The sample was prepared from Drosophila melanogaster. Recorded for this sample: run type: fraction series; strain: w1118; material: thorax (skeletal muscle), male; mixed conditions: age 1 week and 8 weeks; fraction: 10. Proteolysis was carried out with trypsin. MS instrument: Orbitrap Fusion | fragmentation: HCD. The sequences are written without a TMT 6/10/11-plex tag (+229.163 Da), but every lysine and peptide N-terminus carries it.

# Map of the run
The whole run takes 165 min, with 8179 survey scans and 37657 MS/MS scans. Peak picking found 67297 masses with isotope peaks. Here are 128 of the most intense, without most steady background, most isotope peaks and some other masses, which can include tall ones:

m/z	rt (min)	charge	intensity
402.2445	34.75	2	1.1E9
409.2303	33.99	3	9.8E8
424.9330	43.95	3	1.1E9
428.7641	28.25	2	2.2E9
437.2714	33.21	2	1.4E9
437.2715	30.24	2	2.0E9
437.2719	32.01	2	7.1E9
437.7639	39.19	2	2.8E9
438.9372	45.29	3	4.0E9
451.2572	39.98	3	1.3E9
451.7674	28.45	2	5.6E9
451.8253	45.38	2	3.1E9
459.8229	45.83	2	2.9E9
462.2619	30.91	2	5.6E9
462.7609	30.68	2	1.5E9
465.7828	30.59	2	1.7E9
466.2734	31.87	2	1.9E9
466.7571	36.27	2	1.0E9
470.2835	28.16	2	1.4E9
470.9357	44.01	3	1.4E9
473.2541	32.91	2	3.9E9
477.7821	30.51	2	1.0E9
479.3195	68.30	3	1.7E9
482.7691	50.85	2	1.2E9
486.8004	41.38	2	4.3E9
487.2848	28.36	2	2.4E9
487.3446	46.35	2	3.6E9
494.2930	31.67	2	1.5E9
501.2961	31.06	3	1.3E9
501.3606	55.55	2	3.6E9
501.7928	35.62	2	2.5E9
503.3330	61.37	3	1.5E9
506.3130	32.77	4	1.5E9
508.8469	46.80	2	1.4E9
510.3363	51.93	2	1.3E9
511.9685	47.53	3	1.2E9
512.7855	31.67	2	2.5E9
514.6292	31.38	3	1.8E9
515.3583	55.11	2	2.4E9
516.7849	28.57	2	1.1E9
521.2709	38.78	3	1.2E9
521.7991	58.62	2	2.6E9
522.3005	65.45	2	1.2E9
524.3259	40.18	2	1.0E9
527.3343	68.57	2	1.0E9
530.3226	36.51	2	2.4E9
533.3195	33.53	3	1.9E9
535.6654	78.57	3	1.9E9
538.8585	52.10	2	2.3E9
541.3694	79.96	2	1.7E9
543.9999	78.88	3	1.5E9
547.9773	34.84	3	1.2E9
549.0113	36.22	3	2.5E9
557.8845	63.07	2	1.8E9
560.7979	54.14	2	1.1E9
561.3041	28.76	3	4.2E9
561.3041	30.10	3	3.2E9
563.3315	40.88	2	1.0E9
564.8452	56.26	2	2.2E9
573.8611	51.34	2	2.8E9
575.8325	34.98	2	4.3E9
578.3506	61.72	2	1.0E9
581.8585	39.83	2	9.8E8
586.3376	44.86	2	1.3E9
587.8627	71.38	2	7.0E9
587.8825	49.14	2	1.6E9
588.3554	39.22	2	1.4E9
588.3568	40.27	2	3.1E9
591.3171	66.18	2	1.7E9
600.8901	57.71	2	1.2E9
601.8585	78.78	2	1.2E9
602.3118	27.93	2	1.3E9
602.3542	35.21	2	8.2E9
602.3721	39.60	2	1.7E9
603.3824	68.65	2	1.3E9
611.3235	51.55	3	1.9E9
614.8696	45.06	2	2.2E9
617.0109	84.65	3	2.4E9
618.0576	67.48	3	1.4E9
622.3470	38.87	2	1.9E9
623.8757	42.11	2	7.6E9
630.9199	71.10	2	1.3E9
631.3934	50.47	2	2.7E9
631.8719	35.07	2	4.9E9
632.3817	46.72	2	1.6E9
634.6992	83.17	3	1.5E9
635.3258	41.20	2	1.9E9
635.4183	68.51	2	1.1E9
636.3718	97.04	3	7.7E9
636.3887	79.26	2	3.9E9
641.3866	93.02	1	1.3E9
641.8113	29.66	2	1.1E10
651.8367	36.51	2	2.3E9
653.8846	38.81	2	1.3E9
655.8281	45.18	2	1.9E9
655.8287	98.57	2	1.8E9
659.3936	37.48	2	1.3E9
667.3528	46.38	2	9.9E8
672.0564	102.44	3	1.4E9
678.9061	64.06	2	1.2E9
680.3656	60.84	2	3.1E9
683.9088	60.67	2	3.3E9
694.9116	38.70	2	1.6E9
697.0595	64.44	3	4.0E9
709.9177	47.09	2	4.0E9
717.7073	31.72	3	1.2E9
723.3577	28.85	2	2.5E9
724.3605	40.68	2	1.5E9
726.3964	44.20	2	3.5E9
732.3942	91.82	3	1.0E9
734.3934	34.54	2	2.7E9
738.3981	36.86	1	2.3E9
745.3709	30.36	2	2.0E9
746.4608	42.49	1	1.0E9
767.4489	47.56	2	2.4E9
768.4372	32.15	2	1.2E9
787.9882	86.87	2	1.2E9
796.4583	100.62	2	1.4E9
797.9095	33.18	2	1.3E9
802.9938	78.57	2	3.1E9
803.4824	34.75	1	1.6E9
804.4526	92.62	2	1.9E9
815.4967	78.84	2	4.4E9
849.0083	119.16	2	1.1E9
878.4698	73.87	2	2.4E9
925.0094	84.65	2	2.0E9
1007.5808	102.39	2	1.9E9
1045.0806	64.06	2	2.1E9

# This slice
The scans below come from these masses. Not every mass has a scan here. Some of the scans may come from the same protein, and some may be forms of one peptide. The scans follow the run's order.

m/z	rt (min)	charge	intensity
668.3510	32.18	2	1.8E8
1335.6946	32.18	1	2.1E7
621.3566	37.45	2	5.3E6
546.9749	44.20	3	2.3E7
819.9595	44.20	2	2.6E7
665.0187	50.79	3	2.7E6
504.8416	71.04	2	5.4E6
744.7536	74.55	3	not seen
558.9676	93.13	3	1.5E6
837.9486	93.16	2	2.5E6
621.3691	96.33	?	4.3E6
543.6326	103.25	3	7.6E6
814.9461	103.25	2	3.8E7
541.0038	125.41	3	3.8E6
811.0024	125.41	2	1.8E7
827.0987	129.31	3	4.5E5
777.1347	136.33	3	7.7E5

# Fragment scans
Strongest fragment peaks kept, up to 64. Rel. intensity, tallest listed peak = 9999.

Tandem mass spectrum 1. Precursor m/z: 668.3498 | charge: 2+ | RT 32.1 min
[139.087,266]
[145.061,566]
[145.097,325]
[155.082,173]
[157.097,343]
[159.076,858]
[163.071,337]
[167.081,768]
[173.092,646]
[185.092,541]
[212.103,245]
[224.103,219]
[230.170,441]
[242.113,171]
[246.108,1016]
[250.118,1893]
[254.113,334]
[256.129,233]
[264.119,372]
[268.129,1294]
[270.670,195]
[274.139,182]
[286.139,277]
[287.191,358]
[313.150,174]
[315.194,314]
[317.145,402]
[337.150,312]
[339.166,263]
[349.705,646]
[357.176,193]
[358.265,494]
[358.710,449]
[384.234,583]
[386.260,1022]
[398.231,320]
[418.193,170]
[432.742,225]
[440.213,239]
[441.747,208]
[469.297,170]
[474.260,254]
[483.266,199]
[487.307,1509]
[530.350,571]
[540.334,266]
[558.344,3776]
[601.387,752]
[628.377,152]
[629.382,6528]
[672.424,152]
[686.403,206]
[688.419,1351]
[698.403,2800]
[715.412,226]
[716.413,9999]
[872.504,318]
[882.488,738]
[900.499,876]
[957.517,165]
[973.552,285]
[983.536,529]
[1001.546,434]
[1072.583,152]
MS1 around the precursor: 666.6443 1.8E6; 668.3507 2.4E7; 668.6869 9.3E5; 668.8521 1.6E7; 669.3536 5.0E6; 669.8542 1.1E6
Marked peaks:
145.06  y2-H2O
145.10  int(TA-CO)
155.08  int(TA-H2O)
157.10  int(SP-CO)
159.08  int(AS)
163.07  y2
167.08  int(SP-H2O)
173.09  int(TA)
185.09  int(SP)
230.17  cleaved tag
246.11  y3-H2O
256.13  int(ASP)
264.12  y3
268.13  int(PST-H2O)
274.14  int(TAT)
286.14  int(PST)
287.19  b1
317.15  y4-H2O
357.18  int(PSTA)
358.27  a2
386.26  b2
418.19  y5-H2O
469.30  b3-H2O
487.31  b3
530.35  a4
540.33  b4-H2O
558.34  b4
601.39  a5
629.38  b5
688.42  a6
698.40  b6-H2O
716.41  b6
872.50  a8
882.49  b8-H2O
900.50  b8
973.55  a9
983.54  b9-H2O
1001.55  b9
1072.58  b10
Peptide candidates:
1. GVTAASPSTATGS (0.99)
Source protein: Electrogenic aspartate/glutamate antiporter Aralar, mitochondrial (Aralar, Q9VA73)

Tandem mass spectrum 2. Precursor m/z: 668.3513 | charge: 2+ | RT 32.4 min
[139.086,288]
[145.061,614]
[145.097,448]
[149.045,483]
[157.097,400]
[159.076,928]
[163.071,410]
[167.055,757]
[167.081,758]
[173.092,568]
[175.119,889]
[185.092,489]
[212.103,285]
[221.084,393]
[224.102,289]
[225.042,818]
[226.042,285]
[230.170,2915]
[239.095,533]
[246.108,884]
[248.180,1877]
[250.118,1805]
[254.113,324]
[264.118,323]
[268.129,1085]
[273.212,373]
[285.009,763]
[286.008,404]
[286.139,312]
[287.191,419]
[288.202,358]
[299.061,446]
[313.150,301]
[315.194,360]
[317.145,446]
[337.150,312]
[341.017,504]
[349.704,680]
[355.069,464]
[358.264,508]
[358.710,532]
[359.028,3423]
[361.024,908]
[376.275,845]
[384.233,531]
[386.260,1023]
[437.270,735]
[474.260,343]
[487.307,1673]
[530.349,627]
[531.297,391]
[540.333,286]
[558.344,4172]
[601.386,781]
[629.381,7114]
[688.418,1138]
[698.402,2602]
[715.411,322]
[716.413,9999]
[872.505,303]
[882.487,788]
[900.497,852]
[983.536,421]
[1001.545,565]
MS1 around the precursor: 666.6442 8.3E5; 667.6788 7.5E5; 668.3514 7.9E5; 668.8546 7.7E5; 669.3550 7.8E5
The same precursor as scan 1 and at about the same time. The peaks in common include scan 1's b3, b4, b5, b6, b8, b9, y2 and y3.
Marked peaks:
145.06  y2-H2O
145.10  int(TA-CO)
157.10  int(SP-CO)
159.08  int(AS)
163.07  y2
167.08  int(SP-H2O)
173.09  int(TA)
185.09  int(SP)
230.17  cleaved tag
246.11  y3-H2O
264.12  y3
268.13  int(PST-H2O)
286.14  int(PST)
287.19  b1
317.15  y4-H2O
358.26  a2
386.26  b2
487.31  b3
530.35  a4
540.33  b4-H2O
558.34  b4
601.39  a5
629.38  b5
688.42  a6
698.40  b6-H2O
716.41  b6
872.51  a8
882.49  b8-H2O
900.50  b8
983.54  b9-H2O
1001.55  b9
Peptide candidates:
1. GVTAASPSTATGS (0.99)
Source protein: Electrogenic aspartate/glutamate antiporter Aralar, mitochondrial (Aralar, Q9VA73)

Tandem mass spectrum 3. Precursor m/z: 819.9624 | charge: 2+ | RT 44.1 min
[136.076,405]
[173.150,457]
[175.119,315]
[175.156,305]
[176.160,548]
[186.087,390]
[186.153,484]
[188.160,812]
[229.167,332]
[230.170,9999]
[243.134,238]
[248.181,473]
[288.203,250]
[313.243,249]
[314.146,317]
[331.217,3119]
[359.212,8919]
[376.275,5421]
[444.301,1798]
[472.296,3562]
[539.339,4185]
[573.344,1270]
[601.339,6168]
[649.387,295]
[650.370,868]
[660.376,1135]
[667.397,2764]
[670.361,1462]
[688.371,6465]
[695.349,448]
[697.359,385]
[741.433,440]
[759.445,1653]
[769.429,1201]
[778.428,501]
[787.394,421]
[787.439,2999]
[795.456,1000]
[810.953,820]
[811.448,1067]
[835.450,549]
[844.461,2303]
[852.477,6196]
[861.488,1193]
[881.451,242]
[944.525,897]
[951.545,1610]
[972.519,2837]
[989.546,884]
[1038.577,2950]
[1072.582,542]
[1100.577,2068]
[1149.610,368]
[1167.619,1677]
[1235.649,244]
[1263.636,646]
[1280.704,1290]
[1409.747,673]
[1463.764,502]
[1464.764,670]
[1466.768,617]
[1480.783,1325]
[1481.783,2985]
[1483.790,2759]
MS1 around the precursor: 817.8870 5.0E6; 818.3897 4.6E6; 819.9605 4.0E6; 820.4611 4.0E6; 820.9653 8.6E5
Marked peaks:
136.08  Y immonium
186.09  int(GQ)
230.17  cleaved tag
243.13  int(IE)
314.15  int(GQQ)
331.22  a1
359.21  b1
376.28  y1
444.30  a2
472.30  b2
539.34  y2
573.34  a3
601.34  b3
649.39  y3-H2O
650.37  y3-NH3
660.38  a4
667.40  y3
670.36  b4-H2O
688.37  b4
759.45  a5
769.43  b5-H2O
778.43  y4-NH3
787.44  b5
795.46  y4
810.95  prec-H2O 2+
811.45  prec-NH3 2+
835.45  y5-NH3
844.46  b6
852.48  y5
944.53  a7
951.55  y6
972.52  b7
1038.58  y7
1072.58  a8
1100.58  b8
1149.61  y8-H2O
1167.62  y8
1235.65  a9
1263.64  b9
1280.70  y9
Peptide candidates:
1. EIESVGQQYK (0.99)
Source protein: Aspartate--tRNA ligase, cytoplasmic (AspRS, Q9XYM1)

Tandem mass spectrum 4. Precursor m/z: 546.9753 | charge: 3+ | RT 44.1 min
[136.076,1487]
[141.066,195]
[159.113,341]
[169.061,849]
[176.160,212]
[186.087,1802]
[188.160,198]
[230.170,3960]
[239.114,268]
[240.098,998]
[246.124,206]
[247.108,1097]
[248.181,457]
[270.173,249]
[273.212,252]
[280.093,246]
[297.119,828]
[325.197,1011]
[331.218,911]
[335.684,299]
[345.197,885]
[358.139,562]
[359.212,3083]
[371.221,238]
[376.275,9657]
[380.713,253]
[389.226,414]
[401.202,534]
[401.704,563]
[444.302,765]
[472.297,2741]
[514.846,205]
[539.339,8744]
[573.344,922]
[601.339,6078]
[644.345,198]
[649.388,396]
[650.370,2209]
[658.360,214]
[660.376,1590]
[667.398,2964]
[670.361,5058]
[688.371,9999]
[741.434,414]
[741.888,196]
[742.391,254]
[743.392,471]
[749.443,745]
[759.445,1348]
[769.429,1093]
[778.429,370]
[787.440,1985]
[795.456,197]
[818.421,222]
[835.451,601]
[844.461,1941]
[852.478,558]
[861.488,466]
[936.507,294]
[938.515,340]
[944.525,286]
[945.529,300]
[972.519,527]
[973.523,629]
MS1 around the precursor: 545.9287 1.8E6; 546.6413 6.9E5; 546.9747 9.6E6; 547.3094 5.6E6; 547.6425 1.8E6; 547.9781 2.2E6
The same neutral mass as scan 3, in a different charge state and at about the same time. The peaks in common include that scan's b5, b6, b7, y1, y2, y3, y4 and y5.
Marked peaks:
136.08  Y immonium
186.09  int(GQ)
230.17  cleaved tag
270.17  y2 2+
331.22  a1
359.21  b1
376.28  y1
444.30  a2
472.30  b2
539.34  y2
573.34  a3
601.34  b3
649.39  y3-H2O
650.37  y3-NH3
660.38  a4
667.40  y3
670.36  b4-H2O
688.37  b4
759.45  a5
769.43  b5-H2O
778.43  y4-NH3
787.44  b5
795.46  y4
835.45  y5-NH3
844.46  b6
852.48  y5
944.53  a7
945.53  a7 isotope
972.52  b7
973.52  b7 isotope
Peptide candidates:
1. EIESVGQQYK (0.99)
Source protein: Aspartate--tRNA ligase, cytoplasmic (AspRS, Q9XYM1)

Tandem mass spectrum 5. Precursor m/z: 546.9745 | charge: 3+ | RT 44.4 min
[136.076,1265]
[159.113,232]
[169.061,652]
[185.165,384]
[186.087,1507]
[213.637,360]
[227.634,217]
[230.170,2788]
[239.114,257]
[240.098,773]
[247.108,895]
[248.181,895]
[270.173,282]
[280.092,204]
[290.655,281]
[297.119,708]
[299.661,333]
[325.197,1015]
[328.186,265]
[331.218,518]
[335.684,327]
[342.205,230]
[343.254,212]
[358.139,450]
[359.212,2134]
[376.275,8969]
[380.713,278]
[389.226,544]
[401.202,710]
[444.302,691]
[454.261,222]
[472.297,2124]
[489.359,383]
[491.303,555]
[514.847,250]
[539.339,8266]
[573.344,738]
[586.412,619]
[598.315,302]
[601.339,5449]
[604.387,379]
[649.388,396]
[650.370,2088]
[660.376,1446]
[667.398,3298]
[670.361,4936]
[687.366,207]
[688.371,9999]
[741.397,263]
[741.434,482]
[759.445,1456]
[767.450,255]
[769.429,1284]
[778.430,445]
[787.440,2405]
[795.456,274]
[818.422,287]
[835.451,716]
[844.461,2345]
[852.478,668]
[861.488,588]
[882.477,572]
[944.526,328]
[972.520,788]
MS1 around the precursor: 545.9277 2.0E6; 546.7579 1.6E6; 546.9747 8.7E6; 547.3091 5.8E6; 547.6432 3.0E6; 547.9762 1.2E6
Same precursor as scan 4 and at about the same time. The peaks in common include that scan's b6, b7, y1, y2, y2 2+, y3, y4 and y5.
Marked peaks:
136.08  Y immonium
186.09  int(GQ)
230.17  cleaved tag
270.17  y2 2+
331.22  a1
359.21  b1
376.28  y1
444.30  a2
472.30  b2
539.34  y2
573.34  a3
601.34  b3
649.39  y3-H2O
650.37  y3-NH3
660.38  a4
667.40  y3
670.36  b4-H2O
688.37  b4
759.45  a5
769.43  b5-H2O
778.43  y4-NH3
787.44  b5
795.46  y4
835.45  y5-NH3
844.46  b6
852.48  y5
944.53  a7
972.52  b7
Peptide candidates:
1. EIESVGQQYK (0.99)
Source protein: Aspartate--tRNA ligase, cytoplasmic (AspRS, Q9XYM1)

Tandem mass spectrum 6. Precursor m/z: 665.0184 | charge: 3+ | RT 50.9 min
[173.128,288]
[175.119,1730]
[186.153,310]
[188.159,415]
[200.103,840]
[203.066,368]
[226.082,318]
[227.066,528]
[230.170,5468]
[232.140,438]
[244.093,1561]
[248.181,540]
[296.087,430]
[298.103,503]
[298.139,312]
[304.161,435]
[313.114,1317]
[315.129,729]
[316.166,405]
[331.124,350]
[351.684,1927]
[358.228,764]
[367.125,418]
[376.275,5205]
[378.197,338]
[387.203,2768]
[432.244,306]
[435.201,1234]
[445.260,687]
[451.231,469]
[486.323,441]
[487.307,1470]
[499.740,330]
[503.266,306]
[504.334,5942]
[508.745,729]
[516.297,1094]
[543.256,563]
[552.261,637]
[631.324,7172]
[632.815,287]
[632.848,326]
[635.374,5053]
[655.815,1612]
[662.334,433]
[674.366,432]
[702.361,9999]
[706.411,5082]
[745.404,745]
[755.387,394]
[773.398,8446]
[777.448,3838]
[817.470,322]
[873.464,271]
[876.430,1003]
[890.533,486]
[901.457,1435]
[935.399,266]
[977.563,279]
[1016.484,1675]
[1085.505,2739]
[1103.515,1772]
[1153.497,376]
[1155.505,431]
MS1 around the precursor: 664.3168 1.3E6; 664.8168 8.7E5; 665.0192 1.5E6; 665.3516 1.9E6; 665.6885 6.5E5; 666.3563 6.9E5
Marked peaks:
200.10  int(AQ)
203.07  int(DS)
230.17  cleaved tag
244.09  int(QD)
313.11  int(QDS-H2O)
315.13  int(AQD)
331.12  int(QDS)
358.23  b1
376.28  y1
387.20  int(LAAM)
445.26  b2
486.32  y2-H2O
487.31  y2-NH3
504.33  y2
516.30  b3
631.32  b4
635.37  y3
674.37  a5
702.36  b5
706.41  y4
745.40  a6
755.39  b6-H2O
773.40  b6
777.45  y5
873.46  a7
890.53  y6
901.46  b7
977.56  y7
1016.48  b8
1085.51  b9-H2O
1103.52  b9
Peptide candidates:
1. QSADAAQDSLAAMQK (0.99)
Source protein: General vesicular transport factor p115 (p115, Q9W3N6)

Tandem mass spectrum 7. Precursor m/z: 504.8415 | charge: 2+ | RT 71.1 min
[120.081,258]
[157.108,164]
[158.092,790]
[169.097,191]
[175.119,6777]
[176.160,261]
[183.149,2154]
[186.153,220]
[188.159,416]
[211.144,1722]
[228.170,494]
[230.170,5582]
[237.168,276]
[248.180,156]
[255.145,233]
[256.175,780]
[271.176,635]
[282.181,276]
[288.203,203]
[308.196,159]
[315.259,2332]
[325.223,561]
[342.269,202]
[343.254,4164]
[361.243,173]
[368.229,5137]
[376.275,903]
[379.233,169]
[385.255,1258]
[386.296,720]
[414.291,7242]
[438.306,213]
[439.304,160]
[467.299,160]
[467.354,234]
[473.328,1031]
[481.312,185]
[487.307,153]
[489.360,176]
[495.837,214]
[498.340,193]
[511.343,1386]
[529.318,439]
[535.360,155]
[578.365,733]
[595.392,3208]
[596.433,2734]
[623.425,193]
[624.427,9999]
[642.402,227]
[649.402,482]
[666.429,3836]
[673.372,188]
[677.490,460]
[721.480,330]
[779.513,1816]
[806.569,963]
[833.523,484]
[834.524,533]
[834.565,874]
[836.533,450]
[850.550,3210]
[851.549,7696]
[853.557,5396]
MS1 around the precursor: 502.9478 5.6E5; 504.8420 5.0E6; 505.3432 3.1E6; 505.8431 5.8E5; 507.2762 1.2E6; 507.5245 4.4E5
Marked peaks:
157.11  y1-H2O
158.09  y1-NH3
169.10  int(AP)
175.12  y1
183.15  int(PL-CO)
211.14  int(PL)
230.17  cleaved tag
271.18  y2-NH3
282.18  int(APL)
288.20  y2
308.20  int(PLP)
315.26  a1
343.25  b1
368.23  y3-NH3
379.23  int(APLP)
385.26  y3
386.30  a2
414.29  b2
481.31  y4-NH3
495.84  prec-H2O 2+
498.34  y4
511.34  b3
578.37  y5-NH3
595.39  y5
596.43  a4
624.43  b4
649.40  y6-NH3
666.43  y6
721.48  b5
806.57  a6
834.57  b6
Peptide candidates:
1. LAPLPIR (0.98)
Source protein: RE48687p (Dmel\CG13284, Q8IGQ3)

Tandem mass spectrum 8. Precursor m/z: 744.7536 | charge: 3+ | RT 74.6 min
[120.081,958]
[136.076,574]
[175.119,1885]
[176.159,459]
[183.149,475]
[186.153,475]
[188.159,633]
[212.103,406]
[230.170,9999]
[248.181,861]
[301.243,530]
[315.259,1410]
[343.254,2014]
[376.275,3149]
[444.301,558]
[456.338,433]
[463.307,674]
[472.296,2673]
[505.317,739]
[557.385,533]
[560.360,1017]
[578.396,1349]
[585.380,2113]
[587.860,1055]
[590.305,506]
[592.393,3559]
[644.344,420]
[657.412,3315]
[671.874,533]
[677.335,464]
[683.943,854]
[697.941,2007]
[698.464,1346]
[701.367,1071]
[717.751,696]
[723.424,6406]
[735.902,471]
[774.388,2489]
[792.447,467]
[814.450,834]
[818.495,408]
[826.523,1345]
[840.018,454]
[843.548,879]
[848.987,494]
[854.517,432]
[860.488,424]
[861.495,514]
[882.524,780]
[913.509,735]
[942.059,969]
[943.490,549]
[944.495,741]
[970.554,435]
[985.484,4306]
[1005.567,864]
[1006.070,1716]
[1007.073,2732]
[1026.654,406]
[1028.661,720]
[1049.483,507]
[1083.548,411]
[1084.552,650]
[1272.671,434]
Marked peaks:
120.08  F immonium
175.12  y1
230.17  cleaved tag
315.26  a1
343.25  b1
444.30  a2
472.30  b2
557.39  a3
585.38  b3
590.31  y6-CH4SO
592.39  b6 2+
677.34  y7-CH4SO
697.94  b8 2+
698.46  b4
723.42  prec-CH4SO 3+
774.39  y8-CH4SO
818.50  b11 2+
826.52  b5
882.52  b13 2+
985.48  y10-CH4SO
1049.48  y10
Peptide candidates:
1. IELIQKPNPSGAGFM[Oxidation]R (0.90)
Source protein: RE51958p (CG6045, Q86NS1)

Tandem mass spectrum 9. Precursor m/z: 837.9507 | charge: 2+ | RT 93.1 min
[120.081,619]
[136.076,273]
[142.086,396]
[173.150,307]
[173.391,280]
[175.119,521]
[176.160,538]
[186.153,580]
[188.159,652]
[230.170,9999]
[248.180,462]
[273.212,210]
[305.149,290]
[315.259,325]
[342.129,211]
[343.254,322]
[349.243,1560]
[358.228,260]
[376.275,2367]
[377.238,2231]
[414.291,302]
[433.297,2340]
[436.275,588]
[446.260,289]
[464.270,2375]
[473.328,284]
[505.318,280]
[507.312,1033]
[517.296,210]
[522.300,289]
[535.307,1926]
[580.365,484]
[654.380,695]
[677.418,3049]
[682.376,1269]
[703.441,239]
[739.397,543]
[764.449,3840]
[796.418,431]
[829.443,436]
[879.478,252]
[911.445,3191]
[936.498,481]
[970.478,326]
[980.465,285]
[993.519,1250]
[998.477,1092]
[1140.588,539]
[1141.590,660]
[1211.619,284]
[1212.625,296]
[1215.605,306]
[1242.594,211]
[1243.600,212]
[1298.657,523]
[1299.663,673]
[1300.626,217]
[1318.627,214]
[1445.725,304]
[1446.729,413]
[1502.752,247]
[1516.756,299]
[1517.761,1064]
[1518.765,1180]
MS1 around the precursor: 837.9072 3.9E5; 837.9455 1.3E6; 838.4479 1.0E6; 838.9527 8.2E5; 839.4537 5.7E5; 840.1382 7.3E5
Marked peaks:
120.08  F immonium
230.17  cleaved tag
349.24  a1
376.28  y1
377.24  b1
433.30  y2
436.28  a2
446.26  b2-H2O
464.27  b2
507.31  a3
517.30  b3-H2O
535.31  b3
580.37  y3
654.38  a4
677.42  y4
682.38  b4
739.40  b5
764.45  y5
796.42  b6
879.48  y6
911.45  b7
936.50  y7
970.48  a8
980.47  b8-H2O
993.52  y8
998.48  b8
1140.59  y9
1141.59  y9 isotope
1211.62  y10
1212.63  y10 isotope
1242.59  b10
1243.60  b10 isotope
1298.66  y11
1299.66  y11 isotope
Peptide candidates:
1. FSAFGGDSPFGK (0.99)
Source protein: cyclin-dependent kinase (Eip63E, M9PE01)

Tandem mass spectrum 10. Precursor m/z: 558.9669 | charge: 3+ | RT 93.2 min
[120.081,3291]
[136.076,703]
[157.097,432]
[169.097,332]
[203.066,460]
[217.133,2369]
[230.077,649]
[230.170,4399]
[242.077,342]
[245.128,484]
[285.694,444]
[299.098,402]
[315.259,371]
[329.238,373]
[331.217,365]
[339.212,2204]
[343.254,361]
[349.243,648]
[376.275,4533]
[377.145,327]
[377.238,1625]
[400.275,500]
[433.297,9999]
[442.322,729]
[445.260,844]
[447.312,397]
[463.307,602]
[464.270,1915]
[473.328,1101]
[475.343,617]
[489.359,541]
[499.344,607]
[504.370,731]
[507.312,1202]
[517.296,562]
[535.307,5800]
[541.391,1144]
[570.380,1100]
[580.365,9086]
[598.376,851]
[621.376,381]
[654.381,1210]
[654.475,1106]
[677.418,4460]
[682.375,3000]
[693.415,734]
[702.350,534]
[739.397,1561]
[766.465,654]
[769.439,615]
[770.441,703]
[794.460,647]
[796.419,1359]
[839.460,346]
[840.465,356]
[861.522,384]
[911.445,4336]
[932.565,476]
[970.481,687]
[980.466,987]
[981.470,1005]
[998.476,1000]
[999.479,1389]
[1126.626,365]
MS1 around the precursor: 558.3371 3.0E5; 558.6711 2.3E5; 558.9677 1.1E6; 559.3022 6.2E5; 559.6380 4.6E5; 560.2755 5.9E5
Same neutral mass as scan 9, in a different charge state and at about the same time. Recurring here: that scan's b5, b6, b7, b8, y1, y2, y3 and y4.
Marked peaks:
120.08  F immonium
203.07  int(DS)
217.13  int(PF-CO)
230.08  int(GGD)
230.17  cleaved tag
245.13  int(PF)
339.21  y4 2+
349.24  a1
376.28  y1
377.15  int(FGGD)
377.24  b1
433.30  y2
464.27  b2
507.31  a3
517.30  b3-H2O
535.31  b3
580.37  y3
654.38  a4
677.42  y4
682.38  b4
739.40  b5
796.42  b6
911.45  b7
970.48  a8
980.47  b8-H2O
981.47  b8-H2O isotope
998.48  b8
Peptide candidates:
1. FSAFGGDSPFGK (0.99)
Source protein: cyclin-dependent kinase (Eip63E, M9PE01)

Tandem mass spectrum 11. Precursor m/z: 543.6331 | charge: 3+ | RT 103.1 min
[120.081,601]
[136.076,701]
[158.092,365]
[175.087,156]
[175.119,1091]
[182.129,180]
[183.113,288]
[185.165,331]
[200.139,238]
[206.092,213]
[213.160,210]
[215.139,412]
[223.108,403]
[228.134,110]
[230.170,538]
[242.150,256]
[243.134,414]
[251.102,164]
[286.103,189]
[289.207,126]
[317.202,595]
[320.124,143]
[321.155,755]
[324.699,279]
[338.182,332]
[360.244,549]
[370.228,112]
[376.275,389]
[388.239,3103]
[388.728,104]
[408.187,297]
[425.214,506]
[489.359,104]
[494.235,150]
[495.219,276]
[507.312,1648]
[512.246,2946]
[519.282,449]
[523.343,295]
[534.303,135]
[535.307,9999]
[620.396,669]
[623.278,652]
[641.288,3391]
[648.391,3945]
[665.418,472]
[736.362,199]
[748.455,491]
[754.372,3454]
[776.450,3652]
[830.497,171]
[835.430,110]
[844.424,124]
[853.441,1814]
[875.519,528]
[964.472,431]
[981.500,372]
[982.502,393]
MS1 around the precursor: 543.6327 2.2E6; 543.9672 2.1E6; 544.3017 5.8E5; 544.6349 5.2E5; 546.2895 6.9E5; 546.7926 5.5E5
Marked peaks:
120.08  F immonium
136.08  Y immonium
158.09  y1-NH3
175.12  y1
185.17  int(VL-CO)
200.14  int(QV-CO)
213.16  int(VL)
215.14  int(LE-CO)
223.11  int(SY-CO)
228.13  int(QV)
230.17  cleaved tag
242.15  int(IQ)
243.13  int(LE)
251.10  int(SY)
289.21  a1
317.20  b1
321.16  y2-NH3
338.18  y2
360.24  a2
370.23  b2-H2O
388.24  b2
408.19  y3-NH3
425.21  y3
494.24  y4-H2O
495.22  y4-NH3
507.31  a3
512.25  y4
535.31  b3
620.40  a4
623.28  y5-H2O
641.29  y5
648.39  b4
736.36  y6-H2O
748.46  a5
754.37  y6
776.45  b5
835.43  y7-H2O
853.44  y7
875.52  b6
964.47  y8-NH3
981.50  y8
982.50  y8 isotope
Peptide candidates:
1. SAFIQVLESSYR (0.99)
Source protein: Electrogenic aspartate/glutamate antiporter Aralar, mitochondrial (Aralar, Q9VA73)

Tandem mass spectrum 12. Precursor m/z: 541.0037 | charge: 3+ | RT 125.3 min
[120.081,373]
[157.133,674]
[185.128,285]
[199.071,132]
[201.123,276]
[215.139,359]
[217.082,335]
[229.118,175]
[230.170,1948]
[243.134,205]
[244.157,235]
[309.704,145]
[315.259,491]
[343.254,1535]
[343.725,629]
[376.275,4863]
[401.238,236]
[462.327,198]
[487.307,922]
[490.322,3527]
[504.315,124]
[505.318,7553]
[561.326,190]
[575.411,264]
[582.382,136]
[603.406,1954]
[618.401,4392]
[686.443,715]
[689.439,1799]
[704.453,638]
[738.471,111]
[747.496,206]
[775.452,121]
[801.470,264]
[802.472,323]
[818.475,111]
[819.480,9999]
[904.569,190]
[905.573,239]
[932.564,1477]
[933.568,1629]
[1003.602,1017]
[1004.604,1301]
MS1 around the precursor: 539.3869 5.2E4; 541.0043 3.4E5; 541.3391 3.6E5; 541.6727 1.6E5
Marked peaks:
120.08  F immonium
157.13  int(LA-CO)
185.13  int(LA)
199.07  int(TD-H2O)
201.12  int(DL-CO)
215.14  int(IT)
217.08  int(TD)
229.12  int(DL)
230.17  cleaved tag
243.13  int(LE)
244.16  y2-H2O 2+
309.70  y3 2+
315.26  a1
343.25  b1
376.28  y1
462.33  a2
487.31  y2-H2O
490.32  b2
505.32  y2
575.41  a3
603.41  b3
618.40  y3
686.44  b4-H2O
689.44  y4
704.45  b4
801.47  b5-H2O
819.48  b5
904.57  a6
932.56  b6
933.57  b6 isotope
1003.60  b7
Peptide candidates:
1. IFITDLALEK (0.99)
Source protein: Fermitin 2 (Fit2, Q9VVD2)

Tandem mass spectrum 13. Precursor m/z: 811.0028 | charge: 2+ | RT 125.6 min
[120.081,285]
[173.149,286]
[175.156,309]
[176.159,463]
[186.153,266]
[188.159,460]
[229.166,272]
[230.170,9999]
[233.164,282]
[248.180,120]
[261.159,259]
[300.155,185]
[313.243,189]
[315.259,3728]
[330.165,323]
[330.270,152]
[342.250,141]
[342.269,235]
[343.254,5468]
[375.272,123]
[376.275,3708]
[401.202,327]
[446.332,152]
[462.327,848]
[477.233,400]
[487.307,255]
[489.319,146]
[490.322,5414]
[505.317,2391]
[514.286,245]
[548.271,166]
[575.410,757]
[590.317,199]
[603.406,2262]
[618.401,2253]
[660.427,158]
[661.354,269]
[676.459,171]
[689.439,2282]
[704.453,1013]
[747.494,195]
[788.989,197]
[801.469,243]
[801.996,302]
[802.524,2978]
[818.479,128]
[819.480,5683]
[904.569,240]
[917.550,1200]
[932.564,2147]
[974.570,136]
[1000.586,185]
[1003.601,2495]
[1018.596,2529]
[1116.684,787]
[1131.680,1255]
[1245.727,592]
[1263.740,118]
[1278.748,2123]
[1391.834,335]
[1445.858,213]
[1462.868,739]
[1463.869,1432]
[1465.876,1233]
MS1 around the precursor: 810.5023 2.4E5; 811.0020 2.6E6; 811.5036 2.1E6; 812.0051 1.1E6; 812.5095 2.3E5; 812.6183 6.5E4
Same neutral mass as scan 12, at another charge and at about the same time. Recurring here: scan 12's b4, b5, b6, b7, y1, y2, y3 and y4.
Marked peaks:
120.08  F immonium
230.17  cleaved tag
233.16  int(FI-CO)
261.16  int(FI)
300.16  int(DLA)
315.26  a1
330.17  int(ITD)
343.25  b1
376.28  y1
401.20  int(TDLA)
462.33  a2
477.23  int(FITD)
487.31  y2-H2O
490.32  b2
505.32  y2
575.41  a3
603.41  b3
618.40  y3
676.46  a4
689.44  y4
704.45  b4
801.47  b5-H2O
802.00  prec-H2O 2+
802.52  y5
819.48  b5
904.57  a6
917.55  y6
932.56  b6
1000.59  y7-H2O
1003.60  b7
1018.60  y7
1116.68  b8
1131.68  y8
1245.73  b9
1278.75  y9
Peptide candidates:
1. IFITDLALEK (0.99)
Source protein: Fermitin 2 (Fit2, Q9VVD2)

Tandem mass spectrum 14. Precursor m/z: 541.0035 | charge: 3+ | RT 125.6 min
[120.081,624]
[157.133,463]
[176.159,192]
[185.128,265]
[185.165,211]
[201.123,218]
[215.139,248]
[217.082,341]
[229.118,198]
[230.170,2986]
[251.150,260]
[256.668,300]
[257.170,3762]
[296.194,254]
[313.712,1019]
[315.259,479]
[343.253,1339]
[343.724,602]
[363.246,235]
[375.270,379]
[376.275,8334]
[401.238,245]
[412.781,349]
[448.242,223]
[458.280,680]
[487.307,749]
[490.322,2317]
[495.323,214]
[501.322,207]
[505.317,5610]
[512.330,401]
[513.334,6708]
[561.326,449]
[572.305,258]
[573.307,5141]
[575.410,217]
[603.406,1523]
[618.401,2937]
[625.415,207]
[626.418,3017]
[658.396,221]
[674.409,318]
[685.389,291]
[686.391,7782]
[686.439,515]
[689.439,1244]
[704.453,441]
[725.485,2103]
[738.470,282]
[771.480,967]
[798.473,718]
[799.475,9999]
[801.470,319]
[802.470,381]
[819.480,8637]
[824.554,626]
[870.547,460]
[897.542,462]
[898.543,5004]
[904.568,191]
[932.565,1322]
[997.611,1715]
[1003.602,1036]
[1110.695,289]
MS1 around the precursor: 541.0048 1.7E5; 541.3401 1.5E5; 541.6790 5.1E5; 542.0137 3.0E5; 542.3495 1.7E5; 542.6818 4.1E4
Same precursor as scan 12 and at about the same time. Shared peaks include scan 12's b4, b5, b6, b7, y1, y2, y3 and y4.
Marked peaks:
120.08  F immonium
230.17  cleaved tag
315.26  a1
343.25  b1
376.28  y1
487.31  y2-H2O
490.32  b2
505.32  y2
575.41  a3
603.41  b3
618.40  y3
686.44  b4-H2O
689.44  y4
704.45  b4
801.47  b5-H2O
819.48  b5
904.57  a6
932.57  b6
1003.60  b7
Peptide candidates:
1. IFITDLALEK (0.99)
Source protein: Fermitin 2 (Fit2, Q9VVD2)
Another precursor seems to contribute: LDDLLVVLHK [z=3] - b2 458.28, y2 513.33, b3 573.31, y3 626.42, b4 686.39, y4 725.49, b5 799.48, y5 824.55, b6 898.54, b7 997.61, b8 1110.70

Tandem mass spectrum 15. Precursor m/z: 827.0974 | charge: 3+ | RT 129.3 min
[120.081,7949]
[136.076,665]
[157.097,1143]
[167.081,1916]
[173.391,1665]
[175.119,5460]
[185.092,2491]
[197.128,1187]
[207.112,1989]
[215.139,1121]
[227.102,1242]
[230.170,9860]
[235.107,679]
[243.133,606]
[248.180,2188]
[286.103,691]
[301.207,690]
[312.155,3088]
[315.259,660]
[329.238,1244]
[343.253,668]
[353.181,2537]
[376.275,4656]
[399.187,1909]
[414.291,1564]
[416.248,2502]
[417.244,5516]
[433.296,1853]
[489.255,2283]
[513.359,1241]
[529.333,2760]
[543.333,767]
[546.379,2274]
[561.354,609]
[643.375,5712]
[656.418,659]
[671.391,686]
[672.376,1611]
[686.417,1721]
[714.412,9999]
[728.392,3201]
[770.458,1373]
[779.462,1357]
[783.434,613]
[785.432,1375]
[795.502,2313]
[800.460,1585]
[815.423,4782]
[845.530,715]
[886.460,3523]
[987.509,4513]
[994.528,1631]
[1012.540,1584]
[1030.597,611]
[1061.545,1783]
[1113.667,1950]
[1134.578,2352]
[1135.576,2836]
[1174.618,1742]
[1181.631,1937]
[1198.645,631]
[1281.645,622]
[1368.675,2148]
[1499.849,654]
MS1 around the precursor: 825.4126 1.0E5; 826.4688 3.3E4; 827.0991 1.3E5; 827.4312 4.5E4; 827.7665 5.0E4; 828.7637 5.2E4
Marked peaks:
120.08  F immonium
157.10  int(PS-CO)
167.08  int(PS-H2O)
175.12  y1
185.09  int(PS)
197.13  int(PV)
207.11  int(SF-CO)
215.14  int(IE-CO)
230.17  cleaved tag
235.11  int(SF)
243.13  int(IE)
312.16  int(PVD)
399.19  int(SPVD)
416.25  b1
417.24  y3
529.33  b2
643.38  b3
686.42  a4
714.41  b4
728.39  y6
815.42  y7
886.46  y8
987.51  y9
994.53  b7-H2O
1012.54  b7
1134.58  y10
1135.58  y10 isotope
1198.65  b9
1281.65  y11
1368.68  y12
Peptide candidates:
1. WLNANPSVSFFTASPVDIER (0.99)
Source protein: AT31531p (Liprin-beta, Q9VU88)

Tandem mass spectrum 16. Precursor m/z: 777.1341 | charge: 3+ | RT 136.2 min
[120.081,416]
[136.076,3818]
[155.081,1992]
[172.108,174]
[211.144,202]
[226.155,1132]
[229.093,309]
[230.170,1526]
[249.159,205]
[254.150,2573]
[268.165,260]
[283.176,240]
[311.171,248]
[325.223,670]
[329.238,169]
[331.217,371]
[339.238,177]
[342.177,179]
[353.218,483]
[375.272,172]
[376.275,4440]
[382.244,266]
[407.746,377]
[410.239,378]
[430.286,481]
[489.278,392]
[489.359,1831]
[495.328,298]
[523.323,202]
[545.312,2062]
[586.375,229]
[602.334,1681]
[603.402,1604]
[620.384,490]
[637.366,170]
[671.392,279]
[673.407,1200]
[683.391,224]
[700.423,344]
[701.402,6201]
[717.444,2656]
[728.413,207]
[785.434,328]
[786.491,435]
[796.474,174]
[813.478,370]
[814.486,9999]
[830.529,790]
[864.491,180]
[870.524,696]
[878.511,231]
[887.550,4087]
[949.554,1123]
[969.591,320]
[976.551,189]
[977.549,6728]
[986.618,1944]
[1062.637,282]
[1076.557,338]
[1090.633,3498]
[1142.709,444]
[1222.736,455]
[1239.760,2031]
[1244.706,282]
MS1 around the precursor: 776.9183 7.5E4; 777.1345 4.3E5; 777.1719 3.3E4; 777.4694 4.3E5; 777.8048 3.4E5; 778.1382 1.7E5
Marked peaks:
136.08  Y immonium
155.08  int(PG)
211.14  int(LP)
229.09  int(NN)
230.17  cleaved tag
254.15  int(PGV)
268.17  int(LPG)
331.22  b1
342.18  int(LNN)
353.22  int(PGVV)
376.28  y1
410.24  int(PGVVG)
430.29  b2
489.36  y2
523.32  int(PGVVGL)
545.31  b3
586.38  y3-NH3
602.33  b4
603.40  y3
620.38  y10 2+
673.41  a5
683.39  b5-H2O
700.42  y4-NH3
701.40  b5
717.44  y4
786.49  a6
796.47  b6-H2O
814.49  b6
830.53  y5
870.52  y6-NH3
887.55  y6
949.55  a7
969.59  y7-NH3
977.55  b7
986.62  y7
1062.64  a8
1090.63  b8
1142.71  y9
1222.74  y10-NH3
1239.76  y10
1244.71  b10
Peptide candidates:
1. TVDGVLYLPGVVGLNNIK (0.99)
Source protein: Ubiquitin carboxyl-terminal hydrolase 39 (Usp39, Q9VWP1)

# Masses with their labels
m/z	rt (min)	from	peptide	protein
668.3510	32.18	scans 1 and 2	GVTAASPSTATGS	Aralar
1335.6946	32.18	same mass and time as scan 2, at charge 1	GVTAASPSTATGS	Aralar
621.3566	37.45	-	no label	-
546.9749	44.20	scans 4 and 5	EIESVGQQYK	AspRS
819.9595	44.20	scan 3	EIESVGQQYK	AspRS
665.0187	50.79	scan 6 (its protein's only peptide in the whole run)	QSADAAQDSLAAMQK	p115 (rests on one peptide)
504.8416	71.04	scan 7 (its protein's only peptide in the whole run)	LAPLPIR	RE48687p (Q8IGQ3) (rests on one peptide)
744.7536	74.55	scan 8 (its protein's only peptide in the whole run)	IELIQKPNPSGAGFM[Oxidation]R	RE51958p (Q86NS1) (rests on one peptide)
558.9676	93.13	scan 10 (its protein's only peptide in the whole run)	FSAFGGDSPFGK	Eip63E (rests on one peptide)
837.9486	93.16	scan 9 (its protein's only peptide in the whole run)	FSAFGGDSPFGK	Eip63E (rests on one peptide)
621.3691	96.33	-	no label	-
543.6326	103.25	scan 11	SAFIQVLESSYR	Aralar
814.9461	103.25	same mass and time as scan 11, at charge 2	SAFIQVLESSYR	Aralar
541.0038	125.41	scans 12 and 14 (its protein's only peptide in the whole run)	IFITDLALEK	Fit2 (rests on one peptide)
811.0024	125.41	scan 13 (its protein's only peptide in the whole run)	IFITDLALEK	Fit2 (rests on one peptide)
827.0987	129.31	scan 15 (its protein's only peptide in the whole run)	WLNANPSVSFFTASPVDIER	Liprin-beta (rests on one peptide)
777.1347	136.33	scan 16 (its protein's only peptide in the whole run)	TVDGVLYLPGVVGLNNIK	Usp39 (rests on one peptide)

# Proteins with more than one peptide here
- Scans 1, 2 and 11: 2 peptides of Electrogenic aspartate/glutamate antiporter Aralar, mitochondrial (Aralar, Q9VA73). These scans cover residues 334-345 and 683-695 of its 695 residues.